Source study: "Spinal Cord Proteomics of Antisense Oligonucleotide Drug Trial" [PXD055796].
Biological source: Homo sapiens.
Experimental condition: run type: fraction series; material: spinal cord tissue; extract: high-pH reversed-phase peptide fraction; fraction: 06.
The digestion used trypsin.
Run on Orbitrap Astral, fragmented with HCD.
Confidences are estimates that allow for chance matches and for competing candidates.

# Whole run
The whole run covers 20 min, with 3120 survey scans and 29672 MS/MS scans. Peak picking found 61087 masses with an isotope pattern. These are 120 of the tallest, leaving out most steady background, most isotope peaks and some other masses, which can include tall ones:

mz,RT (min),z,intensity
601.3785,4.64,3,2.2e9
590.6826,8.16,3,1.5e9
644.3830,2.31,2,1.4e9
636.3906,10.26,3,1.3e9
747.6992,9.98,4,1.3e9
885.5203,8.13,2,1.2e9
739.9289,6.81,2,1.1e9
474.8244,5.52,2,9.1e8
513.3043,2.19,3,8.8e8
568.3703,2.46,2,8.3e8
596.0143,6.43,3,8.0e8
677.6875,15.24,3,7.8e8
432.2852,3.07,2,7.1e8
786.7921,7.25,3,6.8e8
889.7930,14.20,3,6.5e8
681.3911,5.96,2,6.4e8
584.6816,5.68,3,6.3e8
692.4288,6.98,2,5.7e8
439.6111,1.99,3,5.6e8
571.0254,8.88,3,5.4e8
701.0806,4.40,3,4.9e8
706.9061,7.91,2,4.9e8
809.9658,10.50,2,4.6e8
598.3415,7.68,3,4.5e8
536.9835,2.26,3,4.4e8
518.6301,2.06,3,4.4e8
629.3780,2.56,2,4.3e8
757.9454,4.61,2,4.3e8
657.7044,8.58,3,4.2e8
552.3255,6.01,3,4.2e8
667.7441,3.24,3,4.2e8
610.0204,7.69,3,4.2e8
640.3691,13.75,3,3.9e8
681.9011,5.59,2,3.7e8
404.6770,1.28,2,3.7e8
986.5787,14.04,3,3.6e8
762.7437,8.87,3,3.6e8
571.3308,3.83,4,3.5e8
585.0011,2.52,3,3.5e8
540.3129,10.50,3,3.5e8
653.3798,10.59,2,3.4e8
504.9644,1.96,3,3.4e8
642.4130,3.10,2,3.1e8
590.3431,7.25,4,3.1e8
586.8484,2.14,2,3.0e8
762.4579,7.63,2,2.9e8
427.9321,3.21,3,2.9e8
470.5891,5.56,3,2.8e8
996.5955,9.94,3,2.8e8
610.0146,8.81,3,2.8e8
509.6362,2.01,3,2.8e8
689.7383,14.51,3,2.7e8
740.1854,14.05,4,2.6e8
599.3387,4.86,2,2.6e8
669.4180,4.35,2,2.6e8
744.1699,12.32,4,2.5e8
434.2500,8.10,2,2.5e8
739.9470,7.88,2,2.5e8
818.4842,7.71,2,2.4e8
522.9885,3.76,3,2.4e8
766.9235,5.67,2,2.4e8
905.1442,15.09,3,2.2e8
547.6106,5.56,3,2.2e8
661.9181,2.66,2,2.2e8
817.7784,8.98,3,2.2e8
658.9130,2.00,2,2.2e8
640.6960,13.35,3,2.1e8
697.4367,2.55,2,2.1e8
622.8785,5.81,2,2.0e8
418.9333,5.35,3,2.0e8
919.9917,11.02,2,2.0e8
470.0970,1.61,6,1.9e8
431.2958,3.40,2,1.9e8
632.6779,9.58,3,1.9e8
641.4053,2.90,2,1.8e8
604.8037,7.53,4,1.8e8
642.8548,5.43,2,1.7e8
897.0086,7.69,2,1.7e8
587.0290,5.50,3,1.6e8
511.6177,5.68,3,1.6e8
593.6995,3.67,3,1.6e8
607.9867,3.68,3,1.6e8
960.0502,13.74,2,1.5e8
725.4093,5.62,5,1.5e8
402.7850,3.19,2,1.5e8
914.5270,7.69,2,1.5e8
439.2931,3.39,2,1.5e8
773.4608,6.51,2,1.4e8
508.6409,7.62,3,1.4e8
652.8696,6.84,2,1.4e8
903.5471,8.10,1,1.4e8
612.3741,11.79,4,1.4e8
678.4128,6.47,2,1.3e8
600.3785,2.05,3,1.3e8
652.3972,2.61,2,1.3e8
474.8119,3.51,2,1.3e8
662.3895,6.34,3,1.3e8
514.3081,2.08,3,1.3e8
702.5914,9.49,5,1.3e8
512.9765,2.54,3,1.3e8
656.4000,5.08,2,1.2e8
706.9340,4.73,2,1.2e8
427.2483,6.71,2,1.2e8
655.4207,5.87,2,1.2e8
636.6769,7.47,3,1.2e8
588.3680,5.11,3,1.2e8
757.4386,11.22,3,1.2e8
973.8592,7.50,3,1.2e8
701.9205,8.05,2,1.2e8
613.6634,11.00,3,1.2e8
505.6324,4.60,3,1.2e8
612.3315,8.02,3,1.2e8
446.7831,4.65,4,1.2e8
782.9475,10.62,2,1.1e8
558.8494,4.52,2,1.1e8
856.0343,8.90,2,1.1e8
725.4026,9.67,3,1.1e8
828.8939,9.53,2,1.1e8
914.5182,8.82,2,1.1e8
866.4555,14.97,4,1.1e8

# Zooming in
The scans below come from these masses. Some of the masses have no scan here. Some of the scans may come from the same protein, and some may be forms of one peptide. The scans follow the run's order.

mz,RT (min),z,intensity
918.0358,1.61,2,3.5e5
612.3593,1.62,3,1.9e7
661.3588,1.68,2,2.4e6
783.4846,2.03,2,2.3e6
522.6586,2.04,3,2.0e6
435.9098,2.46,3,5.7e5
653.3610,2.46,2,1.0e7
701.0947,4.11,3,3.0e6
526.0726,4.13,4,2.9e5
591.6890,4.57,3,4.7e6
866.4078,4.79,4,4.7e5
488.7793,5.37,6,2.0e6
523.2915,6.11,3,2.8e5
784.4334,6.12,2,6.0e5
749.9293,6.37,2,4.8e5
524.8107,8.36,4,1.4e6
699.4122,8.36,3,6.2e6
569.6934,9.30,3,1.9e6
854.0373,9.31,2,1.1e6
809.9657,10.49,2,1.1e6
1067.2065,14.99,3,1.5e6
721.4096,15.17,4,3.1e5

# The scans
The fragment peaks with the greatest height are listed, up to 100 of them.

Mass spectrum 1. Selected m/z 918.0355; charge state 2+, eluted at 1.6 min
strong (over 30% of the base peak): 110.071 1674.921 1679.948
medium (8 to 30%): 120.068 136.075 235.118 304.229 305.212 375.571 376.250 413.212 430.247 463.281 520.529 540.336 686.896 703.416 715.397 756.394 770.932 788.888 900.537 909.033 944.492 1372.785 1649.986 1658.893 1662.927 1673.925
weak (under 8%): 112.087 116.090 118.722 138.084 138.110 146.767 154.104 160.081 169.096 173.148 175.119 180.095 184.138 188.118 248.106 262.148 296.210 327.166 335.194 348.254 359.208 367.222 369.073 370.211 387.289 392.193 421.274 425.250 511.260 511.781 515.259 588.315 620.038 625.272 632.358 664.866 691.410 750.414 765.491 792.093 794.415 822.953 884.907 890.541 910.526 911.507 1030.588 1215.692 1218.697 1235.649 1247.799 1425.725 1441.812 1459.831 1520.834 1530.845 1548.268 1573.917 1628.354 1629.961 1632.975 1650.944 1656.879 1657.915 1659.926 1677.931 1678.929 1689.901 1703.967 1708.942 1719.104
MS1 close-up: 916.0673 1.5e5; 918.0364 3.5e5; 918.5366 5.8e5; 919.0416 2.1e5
Sequences that fit:
1) [TMTpro]-ASPSK[TMTpro]PASAPASR (confidence 99%)
Source protein: Microtubule-associated protein 4 (MAP4, P27816)
Annotation: 175.119 is y1; 262.148 is y2; 430.247 is y4; 588.315 is y6; 756.394 is y8; 1372.785 is y11; 686.896 is y11(2+); 1459.831 is y12; 376.250 is b1; 463.281 is b2; 703.416 is b9(2+); 1573.917 is b11; 413.212 is y4-17; 1441.812 is y12-18; 348.254 is a1; 909.033 is prec-18(2+); 112.087 is imm(R-17); 305.212 is whole tag

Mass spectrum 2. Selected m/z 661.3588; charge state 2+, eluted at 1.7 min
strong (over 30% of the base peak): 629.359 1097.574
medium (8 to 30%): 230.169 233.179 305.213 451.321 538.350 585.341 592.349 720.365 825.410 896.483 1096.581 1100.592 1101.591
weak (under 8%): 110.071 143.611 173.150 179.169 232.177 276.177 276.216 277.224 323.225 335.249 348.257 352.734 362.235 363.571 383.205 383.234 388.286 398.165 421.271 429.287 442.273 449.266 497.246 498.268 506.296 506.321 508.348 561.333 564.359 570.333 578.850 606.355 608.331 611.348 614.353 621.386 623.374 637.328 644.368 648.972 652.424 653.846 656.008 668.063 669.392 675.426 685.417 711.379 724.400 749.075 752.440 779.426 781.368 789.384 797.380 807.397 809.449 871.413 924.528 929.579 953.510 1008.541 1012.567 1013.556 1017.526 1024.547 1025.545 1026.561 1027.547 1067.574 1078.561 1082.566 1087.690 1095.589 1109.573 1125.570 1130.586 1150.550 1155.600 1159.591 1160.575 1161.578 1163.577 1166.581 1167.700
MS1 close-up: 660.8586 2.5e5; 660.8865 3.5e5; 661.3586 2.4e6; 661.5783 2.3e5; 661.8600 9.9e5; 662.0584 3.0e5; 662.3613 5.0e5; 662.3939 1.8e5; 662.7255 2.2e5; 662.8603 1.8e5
Sequences that fit:
1) [TMTpro]-GSGM[Oxidation]MSK[TMTpro] (confidence 45%)
2) [TMTpro]-GSGMM[Oxidation]SK[TMTpro] (confidence 45%)
Source protein: Calretinin (CALB2, P22676)
Annotation for the first candidate: 451.321 is y1; 538.350 is y2; 669.392 is y3; 362.235 is b1; 449.266 is b2; 506.296 is b3; 871.413 is b6; 809.449 is y5-64; 896.483 is y6-64; 720.365 is b5-64; 807.397 is b6-64; 421.271 is a2; 629.359 is prec-64(2+); 305.213 is whole tag

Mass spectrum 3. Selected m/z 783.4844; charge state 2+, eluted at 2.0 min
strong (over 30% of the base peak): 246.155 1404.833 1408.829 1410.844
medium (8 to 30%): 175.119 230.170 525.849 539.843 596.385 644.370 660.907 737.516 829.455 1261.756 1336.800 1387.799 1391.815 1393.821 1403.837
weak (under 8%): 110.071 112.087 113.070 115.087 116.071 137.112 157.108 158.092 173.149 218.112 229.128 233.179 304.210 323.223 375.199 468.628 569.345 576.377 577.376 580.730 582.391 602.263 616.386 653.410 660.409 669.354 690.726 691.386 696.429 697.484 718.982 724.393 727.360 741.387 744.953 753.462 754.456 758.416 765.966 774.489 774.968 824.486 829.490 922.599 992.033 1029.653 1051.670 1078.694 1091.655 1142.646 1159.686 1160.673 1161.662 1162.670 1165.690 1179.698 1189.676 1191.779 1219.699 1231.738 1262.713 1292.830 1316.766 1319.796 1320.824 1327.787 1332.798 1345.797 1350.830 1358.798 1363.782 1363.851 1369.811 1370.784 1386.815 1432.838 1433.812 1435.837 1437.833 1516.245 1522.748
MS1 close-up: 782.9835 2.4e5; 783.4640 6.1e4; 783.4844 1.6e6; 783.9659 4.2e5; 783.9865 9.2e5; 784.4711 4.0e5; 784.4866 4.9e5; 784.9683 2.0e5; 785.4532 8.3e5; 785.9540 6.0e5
Sequences that fit:
1) [TMTpro]-K[TMTpro]ANGVLEAR (confidence 99%)
Source protein: Choline transporter-like protein 2 (SLC44A2, Q8IWA5)
Annotation: 175.119 is y1; 246.155 is y2; 375.199 is y3; 644.370 is y6; 758.416 is y7; 829.455 is y8; 737.516 is b1; 922.599 is b3; 1078.694 is b5; 539.843 is b5(2+); 1191.779 is b6; 596.385 is b6(2+); 1320.824 is b7; 660.907 is b7(2+); 696.429 is b8(2+); 157.108 is y1-18; 158.092 is y1-17; 229.128 is y2-17; 569.345 is y5-18; 741.387 is y7-17; 774.489 is prec-18(2+); 774.968 is prec-17(2+); 112.087 is imm(R-17)

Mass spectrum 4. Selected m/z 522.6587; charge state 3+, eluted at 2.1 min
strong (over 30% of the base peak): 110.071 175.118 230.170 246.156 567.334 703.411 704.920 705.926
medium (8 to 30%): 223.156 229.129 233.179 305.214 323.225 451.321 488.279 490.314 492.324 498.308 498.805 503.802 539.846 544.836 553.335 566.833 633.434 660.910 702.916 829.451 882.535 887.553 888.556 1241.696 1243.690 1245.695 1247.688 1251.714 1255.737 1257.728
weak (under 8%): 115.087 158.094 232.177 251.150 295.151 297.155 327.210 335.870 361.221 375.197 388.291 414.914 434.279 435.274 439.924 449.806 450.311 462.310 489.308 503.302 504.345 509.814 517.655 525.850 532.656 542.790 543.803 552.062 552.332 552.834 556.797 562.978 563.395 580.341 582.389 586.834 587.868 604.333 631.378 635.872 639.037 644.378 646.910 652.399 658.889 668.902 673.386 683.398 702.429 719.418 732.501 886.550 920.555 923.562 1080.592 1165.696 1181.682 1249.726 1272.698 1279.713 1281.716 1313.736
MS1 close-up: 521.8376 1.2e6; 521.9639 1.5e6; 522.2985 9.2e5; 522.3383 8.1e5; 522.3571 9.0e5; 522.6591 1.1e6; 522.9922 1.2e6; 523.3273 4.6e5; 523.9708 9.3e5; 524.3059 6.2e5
The same neutral mass as scan 3, in a different charge state and at about the same time. Shared peaks include that scan's b5(2+), b7(2+), y1, y2, y3, y6 and y8.
Sequences that fit:
1) [TMTpro]-K[TMTpro]ANGVLEAR (confidence 99%)
Source protein: Choline transporter-like protein 2 (SLC44A2, Q8IWA5)
Annotation: 175.118 is y1; 246.156 is y2; 375.197 is y3; 488.279 is y4; 644.378 is y6; 829.451 is y8; 490.314 is b4(2+); 539.846 is b5(2+); 660.910 is b7(2+); 158.094 is y1-17; 229.129 is y2-17; 587.868 is b6-17(2+); 652.399 is b7-17(2+); 305.214 is whole tag

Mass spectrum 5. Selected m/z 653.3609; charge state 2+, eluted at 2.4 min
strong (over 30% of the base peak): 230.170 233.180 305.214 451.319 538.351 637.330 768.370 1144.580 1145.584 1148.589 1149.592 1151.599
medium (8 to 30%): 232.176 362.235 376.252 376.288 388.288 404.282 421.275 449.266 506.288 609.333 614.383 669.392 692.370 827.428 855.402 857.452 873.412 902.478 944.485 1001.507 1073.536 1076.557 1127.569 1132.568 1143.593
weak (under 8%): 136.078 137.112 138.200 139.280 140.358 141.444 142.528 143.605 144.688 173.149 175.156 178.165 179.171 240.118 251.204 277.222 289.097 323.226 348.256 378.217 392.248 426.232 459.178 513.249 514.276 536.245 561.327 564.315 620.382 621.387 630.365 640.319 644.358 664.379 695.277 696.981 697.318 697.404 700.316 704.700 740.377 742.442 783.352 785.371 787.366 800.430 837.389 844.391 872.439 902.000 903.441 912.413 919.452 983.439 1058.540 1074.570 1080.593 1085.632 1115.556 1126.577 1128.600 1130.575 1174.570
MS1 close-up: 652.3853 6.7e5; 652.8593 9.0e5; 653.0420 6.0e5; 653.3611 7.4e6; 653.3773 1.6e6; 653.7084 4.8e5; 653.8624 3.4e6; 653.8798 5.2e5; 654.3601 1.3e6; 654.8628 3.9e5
Sequences that fit:
1) [TMTpro]-GSGMMSK[TMTpro] (confidence 99%)
Source protein: Calretinin (CALB2, P22676)
Annotation: 451.319 is y1; 538.351 is y2; 669.392 is y3; 800.430 is y4; 857.452 is y5; 944.485 is y6; 362.235 is b1; 449.266 is b2; 506.288 is b3; 637.330 is b4; 768.370 is b5; 855.402 is b6; 837.389 is b6-18; 421.275 is a2; 609.333 is a4; 740.377 is a5; 644.358 is prec-18(2+); 305.214 is whole tag

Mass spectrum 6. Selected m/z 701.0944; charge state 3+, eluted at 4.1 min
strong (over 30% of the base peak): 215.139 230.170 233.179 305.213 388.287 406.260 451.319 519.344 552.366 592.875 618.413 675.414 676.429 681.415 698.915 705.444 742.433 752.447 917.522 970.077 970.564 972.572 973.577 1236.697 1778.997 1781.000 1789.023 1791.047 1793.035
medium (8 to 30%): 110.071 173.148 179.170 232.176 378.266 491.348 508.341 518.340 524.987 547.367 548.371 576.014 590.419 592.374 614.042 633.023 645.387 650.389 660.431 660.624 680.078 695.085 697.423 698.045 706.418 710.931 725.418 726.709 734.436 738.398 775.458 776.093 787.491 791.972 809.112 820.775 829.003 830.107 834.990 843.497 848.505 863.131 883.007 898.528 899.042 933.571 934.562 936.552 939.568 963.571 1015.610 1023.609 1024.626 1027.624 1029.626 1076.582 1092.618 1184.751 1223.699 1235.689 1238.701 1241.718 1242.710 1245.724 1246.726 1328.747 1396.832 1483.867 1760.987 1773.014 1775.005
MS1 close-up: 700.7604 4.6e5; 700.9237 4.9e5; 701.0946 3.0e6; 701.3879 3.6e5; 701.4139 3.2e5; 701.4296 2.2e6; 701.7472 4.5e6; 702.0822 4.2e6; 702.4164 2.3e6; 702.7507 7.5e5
Sequences that fit:
1) [TMTpro]-TLVSPN[Deamidated]K[TMTpro]AETK[TMTpro] (confidence 99%)
Source protein: Breast carcinoma-amplified sequence 1 (BCAS1, O75363)
Annotation: 451.319 is y1; 552.366 is y2; 681.415 is y3; 752.447 is y4; 1184.751 is y5; 592.875 is y5(2+); 650.389 is y6(2+); 1396.832 is y7; 698.915 is y7(2+); 1483.867 is y8; 742.433 is y8(2+); 791.972 is y9(2+); 848.505 is y10(2+); 406.260 is b1; 519.344 is b2; 618.413 is b3; 705.444 is b4; 917.522 is b6; 675.414 is b7(2+); 710.931 is b8(2+); 775.458 is b9(2+); 734.436 is y4-18; 378.266 is a1; 491.348 is a2; 590.419 is a3; 695.085 is prec-18(3+); 645.387 is internal PN[Deamidated]K[TMTpro]; 305.213 is whole tag

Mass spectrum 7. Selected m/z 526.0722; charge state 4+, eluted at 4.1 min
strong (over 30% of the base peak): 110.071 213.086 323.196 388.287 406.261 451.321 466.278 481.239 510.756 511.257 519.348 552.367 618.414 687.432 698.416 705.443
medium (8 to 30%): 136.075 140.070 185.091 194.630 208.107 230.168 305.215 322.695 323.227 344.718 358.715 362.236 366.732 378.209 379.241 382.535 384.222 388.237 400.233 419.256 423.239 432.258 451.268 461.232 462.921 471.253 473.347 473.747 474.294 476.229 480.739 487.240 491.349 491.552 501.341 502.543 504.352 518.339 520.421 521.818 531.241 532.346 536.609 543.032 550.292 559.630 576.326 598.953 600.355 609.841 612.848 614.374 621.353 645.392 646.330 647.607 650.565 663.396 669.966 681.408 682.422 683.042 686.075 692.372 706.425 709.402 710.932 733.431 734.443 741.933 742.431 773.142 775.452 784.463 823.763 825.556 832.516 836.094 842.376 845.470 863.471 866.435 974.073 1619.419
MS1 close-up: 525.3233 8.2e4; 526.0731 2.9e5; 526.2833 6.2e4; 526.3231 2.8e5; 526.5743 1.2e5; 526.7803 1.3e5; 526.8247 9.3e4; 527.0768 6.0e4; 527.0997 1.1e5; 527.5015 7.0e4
The same neutral mass as scan 6, in a different charge state and at about the same time. The peaks in common include scan 6's b3, b4, b8(2+), b9(2+), y1, y2, y3 and y8(2+).
Sequences that fit:
1) [TMTpro]-TLVSPN[Deamidated]K[TMTpro]AETK[TMTpro] (confidence 90%)
Source protein: Breast carcinoma-amplified sequence 1 (BCAS1, O75363)
Annotation: 451.321 is y1; 552.367 is y2; 681.408 is y3; 466.278 is y7(3+); 742.431 is y8(2+); 406.261 is b1; 519.348 is b2; 618.414 is b3; 705.443 is b4; 710.932 is b8(2+); 775.452 is b9(2+); 663.396 is y3-18; 734.443 is y4-18; 733.431 is y8-18(2+); 501.341 is b2-18; 687.432 is b4-18; 491.349 is a2; 521.818 is prec-17(4+); 645.392 is internal PN[Deamidated]K[TMTpro]; 845.470 is internal PN[Deamidated]K[TMTpro]AE; 305.215 is whole tag

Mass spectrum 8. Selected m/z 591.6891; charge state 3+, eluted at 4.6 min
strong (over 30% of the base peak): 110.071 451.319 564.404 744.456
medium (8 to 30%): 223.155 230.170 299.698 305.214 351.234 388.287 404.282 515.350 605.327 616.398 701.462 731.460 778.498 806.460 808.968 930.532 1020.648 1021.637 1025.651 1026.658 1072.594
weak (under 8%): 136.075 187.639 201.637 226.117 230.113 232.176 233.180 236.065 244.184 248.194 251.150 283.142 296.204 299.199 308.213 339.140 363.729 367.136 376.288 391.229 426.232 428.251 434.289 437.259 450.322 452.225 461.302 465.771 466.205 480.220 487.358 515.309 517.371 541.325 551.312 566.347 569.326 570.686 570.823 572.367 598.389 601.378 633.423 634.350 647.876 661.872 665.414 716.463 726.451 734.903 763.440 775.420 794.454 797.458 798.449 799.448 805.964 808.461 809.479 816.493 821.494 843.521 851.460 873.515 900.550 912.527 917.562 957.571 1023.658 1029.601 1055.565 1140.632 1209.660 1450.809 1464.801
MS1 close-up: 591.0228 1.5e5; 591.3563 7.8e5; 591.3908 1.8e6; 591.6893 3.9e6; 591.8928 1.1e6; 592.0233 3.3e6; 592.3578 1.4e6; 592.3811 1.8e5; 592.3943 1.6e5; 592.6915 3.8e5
Sequences that fit:
1) [TMTpro]-PLTQVGGDHIK[TMTpro] (confidence 99%)
Source protein: Filamin-B (FLNB, O75369)
Annotation: 451.319 is y1; 564.404 is y2; 701.462 is y3; 351.234 is y3(2+); 816.493 is y4; 873.515 is y5; 437.259 is y5(2+); 930.532 is y6; 465.771 is y6(2+); 1029.601 is y7; 515.309 is y7(2+); 515.350 is b2; 616.398 is b3; 744.456 is b4; 843.521 is b5; 900.550 is b6; 957.571 is b7; 1072.594 is b8; 1209.660 is b9; 605.327 is b9(2+); 661.872 is b10(2+); 434.289 is y1-17; 428.251 is y5-18(2+); 912.527 is y6-18; 1140.632 is y8-17; 570.823 is y8-17(2+); 598.389 is b3-18; 726.451 is b4-18; 1055.565 is b8-17; 487.358 is a2; 716.463 is a4; 223.155 is internal HI-28; 230.113 is internal TQ; 251.150 is internal HI; 367.136 is internal GGDH; 110.071 is imm(H); 305.214 is whole tag

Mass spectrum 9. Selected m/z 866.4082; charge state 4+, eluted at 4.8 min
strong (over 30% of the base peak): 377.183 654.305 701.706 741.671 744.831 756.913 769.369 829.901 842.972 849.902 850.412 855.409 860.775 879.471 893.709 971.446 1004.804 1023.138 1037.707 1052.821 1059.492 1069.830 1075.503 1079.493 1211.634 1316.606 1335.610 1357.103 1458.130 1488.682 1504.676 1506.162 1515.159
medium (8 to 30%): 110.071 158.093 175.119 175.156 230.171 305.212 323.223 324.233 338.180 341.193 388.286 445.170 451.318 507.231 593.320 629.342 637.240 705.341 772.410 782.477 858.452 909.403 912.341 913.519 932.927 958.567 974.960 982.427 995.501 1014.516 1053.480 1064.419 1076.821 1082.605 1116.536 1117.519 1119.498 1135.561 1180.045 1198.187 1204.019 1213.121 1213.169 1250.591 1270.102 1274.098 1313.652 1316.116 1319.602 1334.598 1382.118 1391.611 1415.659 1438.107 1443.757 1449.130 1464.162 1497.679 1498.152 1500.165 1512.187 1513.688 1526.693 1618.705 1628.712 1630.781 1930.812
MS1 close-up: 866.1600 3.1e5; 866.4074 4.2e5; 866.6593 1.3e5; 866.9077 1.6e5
Sequences that fit: unidentified

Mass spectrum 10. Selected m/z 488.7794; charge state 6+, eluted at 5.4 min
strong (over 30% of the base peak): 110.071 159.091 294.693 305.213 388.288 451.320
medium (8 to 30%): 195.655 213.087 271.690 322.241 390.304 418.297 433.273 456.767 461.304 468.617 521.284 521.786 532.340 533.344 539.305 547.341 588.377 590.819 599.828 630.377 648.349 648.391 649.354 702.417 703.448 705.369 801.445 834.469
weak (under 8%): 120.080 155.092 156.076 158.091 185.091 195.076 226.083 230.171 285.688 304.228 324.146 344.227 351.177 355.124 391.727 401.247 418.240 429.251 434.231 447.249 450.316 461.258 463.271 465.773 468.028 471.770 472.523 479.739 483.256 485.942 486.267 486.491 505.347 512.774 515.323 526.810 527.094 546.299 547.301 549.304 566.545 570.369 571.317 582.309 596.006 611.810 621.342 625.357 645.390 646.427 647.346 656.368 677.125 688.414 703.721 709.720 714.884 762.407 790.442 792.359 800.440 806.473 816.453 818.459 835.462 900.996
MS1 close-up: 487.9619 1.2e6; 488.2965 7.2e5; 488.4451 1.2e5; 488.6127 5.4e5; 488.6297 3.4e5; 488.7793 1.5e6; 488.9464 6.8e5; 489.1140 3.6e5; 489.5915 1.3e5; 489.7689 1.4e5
Sequences that fit: unassigned

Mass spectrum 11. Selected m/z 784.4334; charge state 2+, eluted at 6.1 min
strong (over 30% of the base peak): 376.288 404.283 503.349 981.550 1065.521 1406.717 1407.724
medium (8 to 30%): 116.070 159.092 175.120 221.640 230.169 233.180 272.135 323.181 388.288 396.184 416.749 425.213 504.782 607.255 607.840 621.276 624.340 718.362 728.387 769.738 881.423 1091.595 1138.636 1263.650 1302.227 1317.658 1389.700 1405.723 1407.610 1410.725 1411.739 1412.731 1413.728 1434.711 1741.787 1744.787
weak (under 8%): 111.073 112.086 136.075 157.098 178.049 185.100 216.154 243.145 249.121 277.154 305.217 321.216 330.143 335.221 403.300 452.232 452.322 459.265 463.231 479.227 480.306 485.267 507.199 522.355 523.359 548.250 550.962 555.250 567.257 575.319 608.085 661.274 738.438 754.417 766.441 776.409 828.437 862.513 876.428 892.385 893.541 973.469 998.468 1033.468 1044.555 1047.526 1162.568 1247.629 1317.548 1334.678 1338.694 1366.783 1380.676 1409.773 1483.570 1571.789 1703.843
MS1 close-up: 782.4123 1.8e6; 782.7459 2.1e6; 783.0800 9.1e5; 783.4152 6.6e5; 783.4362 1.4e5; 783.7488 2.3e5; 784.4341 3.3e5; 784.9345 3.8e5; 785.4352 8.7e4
Sequences that fit:
1) [TMTpro]-VVPSYMQAVNR (confidence 99%)
Source protein: Importin-4 (IPO4, Q8TEX9)
Annotation: 175.120 is y1; 459.265 is y4; 718.362 is y6; 881.423 is y7; 1065.521 is y9; 404.283 is b1; 503.349 is b2; 981.550 is b6; 272.135 is y2-17; 1091.595 is b7-18; 376.288 is a1; 607.255 is internal PSYMQ; 112.086 is imm(R-17); 136.075 is imm(Y)

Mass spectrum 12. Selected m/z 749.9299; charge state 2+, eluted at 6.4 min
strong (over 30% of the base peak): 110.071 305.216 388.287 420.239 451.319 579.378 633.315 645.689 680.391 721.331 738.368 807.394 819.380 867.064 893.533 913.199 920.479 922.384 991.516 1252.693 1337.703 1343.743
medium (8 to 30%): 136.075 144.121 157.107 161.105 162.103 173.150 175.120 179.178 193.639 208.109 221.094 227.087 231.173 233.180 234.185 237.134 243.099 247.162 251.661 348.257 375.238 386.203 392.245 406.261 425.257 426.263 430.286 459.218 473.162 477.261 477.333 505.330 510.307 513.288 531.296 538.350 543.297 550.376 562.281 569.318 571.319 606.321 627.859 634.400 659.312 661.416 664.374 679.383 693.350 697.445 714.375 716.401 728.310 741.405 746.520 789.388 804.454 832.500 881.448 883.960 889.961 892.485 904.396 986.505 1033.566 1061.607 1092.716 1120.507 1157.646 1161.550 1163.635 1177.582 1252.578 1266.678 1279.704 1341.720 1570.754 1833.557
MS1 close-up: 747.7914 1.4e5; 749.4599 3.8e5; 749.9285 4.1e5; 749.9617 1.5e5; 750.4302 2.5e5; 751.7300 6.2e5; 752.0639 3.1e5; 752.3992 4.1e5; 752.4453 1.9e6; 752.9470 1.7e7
Sequences that fit:
1) [TMTpro]-DWSNLAGK[TMTpro] (confidence 99%)
Source protein: Podocalyxin-like protein 2 (PODXL2, Q9NZ53)
Annotation: 451.319 is y1; 579.378 is y3; 893.533 is y6; 420.239 is b1; 606.321 is b2; 693.350 is b3; 807.394 is b4; 920.479 is b5; 991.516 is b6; 1061.607 is y7-18; 789.388 is b4-18; 392.245 is a1; 892.485 is a5; 386.203 is internal SNLA; 305.216 is whole tag

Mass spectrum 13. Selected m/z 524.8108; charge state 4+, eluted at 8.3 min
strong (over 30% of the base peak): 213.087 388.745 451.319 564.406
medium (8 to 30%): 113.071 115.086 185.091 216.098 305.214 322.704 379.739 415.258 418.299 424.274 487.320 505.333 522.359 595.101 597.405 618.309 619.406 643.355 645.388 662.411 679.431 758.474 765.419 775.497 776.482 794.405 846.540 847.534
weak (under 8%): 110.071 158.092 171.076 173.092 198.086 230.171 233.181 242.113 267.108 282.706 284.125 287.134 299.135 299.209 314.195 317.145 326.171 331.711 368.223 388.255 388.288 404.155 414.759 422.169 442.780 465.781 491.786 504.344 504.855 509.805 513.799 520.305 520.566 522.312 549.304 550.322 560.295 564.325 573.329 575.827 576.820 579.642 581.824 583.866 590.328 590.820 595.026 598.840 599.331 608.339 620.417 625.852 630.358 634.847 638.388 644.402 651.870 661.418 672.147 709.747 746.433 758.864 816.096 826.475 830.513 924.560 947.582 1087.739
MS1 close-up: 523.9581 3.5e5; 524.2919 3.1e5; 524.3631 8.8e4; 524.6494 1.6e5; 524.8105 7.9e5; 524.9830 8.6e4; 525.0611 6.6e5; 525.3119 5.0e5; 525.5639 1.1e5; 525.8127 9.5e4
Sequences that fit:
1) [TMTpro]-LSR[Deamidated]LATNTSAPDLK[TMTpro] (confidence 90%)
Source protein: Microtubule-associated protein 4 (MAP4, P27816)
Annotation: 451.319 is y1; 564.406 is y2; 282.706 is y2(2+); 679.431 is y3; 776.482 is y4; 388.745 is y4(2+); 847.534 is y5; 625.852 is y9(2+); 418.299 is b1; 505.333 is b2; 662.411 is b3; 331.711 is b3(2+); 775.497 is b4; 388.255 is b4(2+); 846.540 is b5; 947.582 is b6; 661.418 is y3-18; 487.320 is b2-18; 644.402 is b3-18; 645.388 is b3-17; 322.704 is b3-18(2+); 758.474 is b4-17; 379.739 is b4-17(2+); 414.759 is b5-18(2+); 415.258 is b5-17(2+); 465.781 is b6-17(2+); 522.312 is b7-18(2+); 573.329 is b8-17(2+); 651.870 is b10-18(2+); 520.305 is prec-18(4+); 173.092 is internal AT; 185.091 is internal PD-28; 198.086 is internal TN-18; 213.087 is internal PD; 216.098 is internal TN; 284.125 is internal APD; 287.134 is internal ATN; 299.135 is internal TNT-18; 317.145 is internal TNT; 326.171 is internal PDL; 305.214 is whole tag

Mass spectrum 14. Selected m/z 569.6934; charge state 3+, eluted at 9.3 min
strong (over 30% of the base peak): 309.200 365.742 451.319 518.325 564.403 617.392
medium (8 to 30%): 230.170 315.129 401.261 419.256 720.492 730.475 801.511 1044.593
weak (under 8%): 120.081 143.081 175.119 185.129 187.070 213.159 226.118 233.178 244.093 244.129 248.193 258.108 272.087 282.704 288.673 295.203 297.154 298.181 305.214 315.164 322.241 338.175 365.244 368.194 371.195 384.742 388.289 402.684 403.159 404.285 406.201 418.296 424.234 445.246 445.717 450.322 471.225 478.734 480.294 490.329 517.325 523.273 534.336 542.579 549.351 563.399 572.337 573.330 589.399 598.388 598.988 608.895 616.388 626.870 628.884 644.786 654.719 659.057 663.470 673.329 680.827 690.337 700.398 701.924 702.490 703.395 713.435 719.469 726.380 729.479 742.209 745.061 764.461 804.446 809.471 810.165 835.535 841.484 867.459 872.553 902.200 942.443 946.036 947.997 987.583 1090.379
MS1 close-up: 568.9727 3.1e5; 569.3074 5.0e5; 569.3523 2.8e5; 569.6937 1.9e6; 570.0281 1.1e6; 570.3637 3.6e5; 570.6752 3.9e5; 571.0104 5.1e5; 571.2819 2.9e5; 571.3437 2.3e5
Sequences that fit:
1) [TMTpro]-NVVIAADGVLK[TMTpro] (confidence 99%)
Source protein: Mitogen-activated protein kinase kinase kinase 20 (MAP3K20, Q9NYL2)
Annotation: 451.319 is y1; 564.403 is y2; 282.704 is y2(2+); 663.470 is y3; 720.492 is y4; 419.256 is b1; 518.325 is b2; 617.392 is b3; 730.475 is b4; 801.511 is b5; 872.553 is b6; 987.583 is b7; 1044.593 is b8; 480.294 is y7-18(2+); 490.329 is a2; 589.399 is a3; 143.081 is internal AA; 185.129 is internal IA; 187.070 is internal AD; 213.159 is internal VI; 244.093 is internal ADG; 258.108 is internal AAD; 315.129 is internal AADG; 305.214 is whole tag

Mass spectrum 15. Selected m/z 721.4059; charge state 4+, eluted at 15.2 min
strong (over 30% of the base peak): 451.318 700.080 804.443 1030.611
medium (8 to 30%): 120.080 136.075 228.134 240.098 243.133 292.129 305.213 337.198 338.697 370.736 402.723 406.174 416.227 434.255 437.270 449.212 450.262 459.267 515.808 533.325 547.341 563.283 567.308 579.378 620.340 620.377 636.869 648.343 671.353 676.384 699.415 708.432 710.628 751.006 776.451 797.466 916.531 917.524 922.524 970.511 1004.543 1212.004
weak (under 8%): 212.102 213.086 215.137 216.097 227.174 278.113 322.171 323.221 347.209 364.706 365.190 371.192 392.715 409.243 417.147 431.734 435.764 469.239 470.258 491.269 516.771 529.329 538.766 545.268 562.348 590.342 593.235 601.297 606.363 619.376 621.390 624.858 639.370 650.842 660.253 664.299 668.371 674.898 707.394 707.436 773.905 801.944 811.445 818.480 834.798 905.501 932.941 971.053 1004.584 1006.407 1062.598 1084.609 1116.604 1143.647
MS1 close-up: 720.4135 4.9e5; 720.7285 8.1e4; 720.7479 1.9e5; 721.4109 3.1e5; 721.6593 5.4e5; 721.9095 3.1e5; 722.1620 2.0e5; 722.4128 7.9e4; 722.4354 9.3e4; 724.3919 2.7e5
Sequences that fit:
1) [TMTpro]-EIEQLIELANYQVLSQQQK[TMTpro] (confidence 99%)
Source protein: Sodium/calcium exchanger 1 (SLC8A1, P32418)
Annotation: 451.318 is y1; 579.378 is y2; 707.436 is y3; 922.524 is y5; 434.255 is b1; 547.341 is b2; 676.384 is b3; 804.443 is b4; 917.524 is b5; 1030.611 is b6; 562.348 is y2-17; 905.501 is y5-17; 529.329 is b2-18; 776.451 is a4; 371.192 is internal IEQ; 406.174 is internal NYQ; 136.075 is imm(Y); 305.213 is whole tag

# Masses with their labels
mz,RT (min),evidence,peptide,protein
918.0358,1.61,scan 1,[TMTpro]-ASPSK[TMTpro]PASAPASR,MAP4
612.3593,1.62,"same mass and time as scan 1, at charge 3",[TMTpro]-ASPSK[TMTpro]PASAPASR,MAP4
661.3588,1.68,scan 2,[TMTpro]-GSGM[Oxidation]MSK[TMTpro] (site uncertain),CALB2
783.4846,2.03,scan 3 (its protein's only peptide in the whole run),[TMTpro]-K[TMTpro]ANGVLEAR,SLC44A2 (rests on one peptide)
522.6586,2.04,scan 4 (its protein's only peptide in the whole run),[TMTpro]-K[TMTpro]ANGVLEAR,SLC44A2 (rests on one peptide)
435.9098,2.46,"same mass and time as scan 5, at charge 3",[TMTpro]-GSGMMSK[TMTpro],CALB2
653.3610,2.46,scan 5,[TMTpro]-GSGMMSK[TMTpro],CALB2
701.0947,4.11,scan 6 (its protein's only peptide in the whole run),[TMTpro]-TLVSPN[Deamidated]K[TMTpro]AETK[TMTpro],BCAS1 (rests on one peptide)
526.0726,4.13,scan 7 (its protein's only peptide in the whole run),[TMTpro]-TLVSPN[Deamidated]K[TMTpro]AETK[TMTpro],BCAS1 (rests on one peptide)
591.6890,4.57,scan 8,[TMTpro]-PLTQVGGDHIK[TMTpro],FLNB
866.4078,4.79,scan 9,unknown,-
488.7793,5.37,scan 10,unknown,-
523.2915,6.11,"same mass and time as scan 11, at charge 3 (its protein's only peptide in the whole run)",[TMTpro]-VVPSYMQAVNR,IPO4 (rests on one peptide)
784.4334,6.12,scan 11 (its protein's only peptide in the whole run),[TMTpro]-VVPSYMQAVNR,IPO4 (rests on one peptide)
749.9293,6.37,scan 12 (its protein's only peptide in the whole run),[TMTpro]-DWSNLAGK[TMTpro],PODXL2 (rests on one peptide)
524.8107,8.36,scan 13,[TMTpro]-LSR[Deamidated]LATNTSAPDLK[TMTpro],MAP4
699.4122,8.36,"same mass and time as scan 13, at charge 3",[TMTpro]-LSR[Deamidated]LATNTSAPDLK[TMTpro],MAP4
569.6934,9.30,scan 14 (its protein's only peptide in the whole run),[TMTpro]-NVVIAADGVLK[TMTpro],MAP3K20 (rests on one peptide)
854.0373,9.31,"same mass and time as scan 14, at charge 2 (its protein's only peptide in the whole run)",[TMTpro]-NVVIAADGVLK[TMTpro],MAP3K20 (rests on one peptide)
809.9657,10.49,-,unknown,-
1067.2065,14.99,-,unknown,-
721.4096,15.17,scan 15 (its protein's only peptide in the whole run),[TMTpro]-EIEQLIELANYQVLSQQQK[TMTpro],SLC8A1 (rests on one peptide)

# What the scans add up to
- Scans 1 and 13: 2 peptides of Microtubule-associated protein 4 (MAP4, P27816). These scans cover residues 786-798 and 920-933 of its 1152 residues.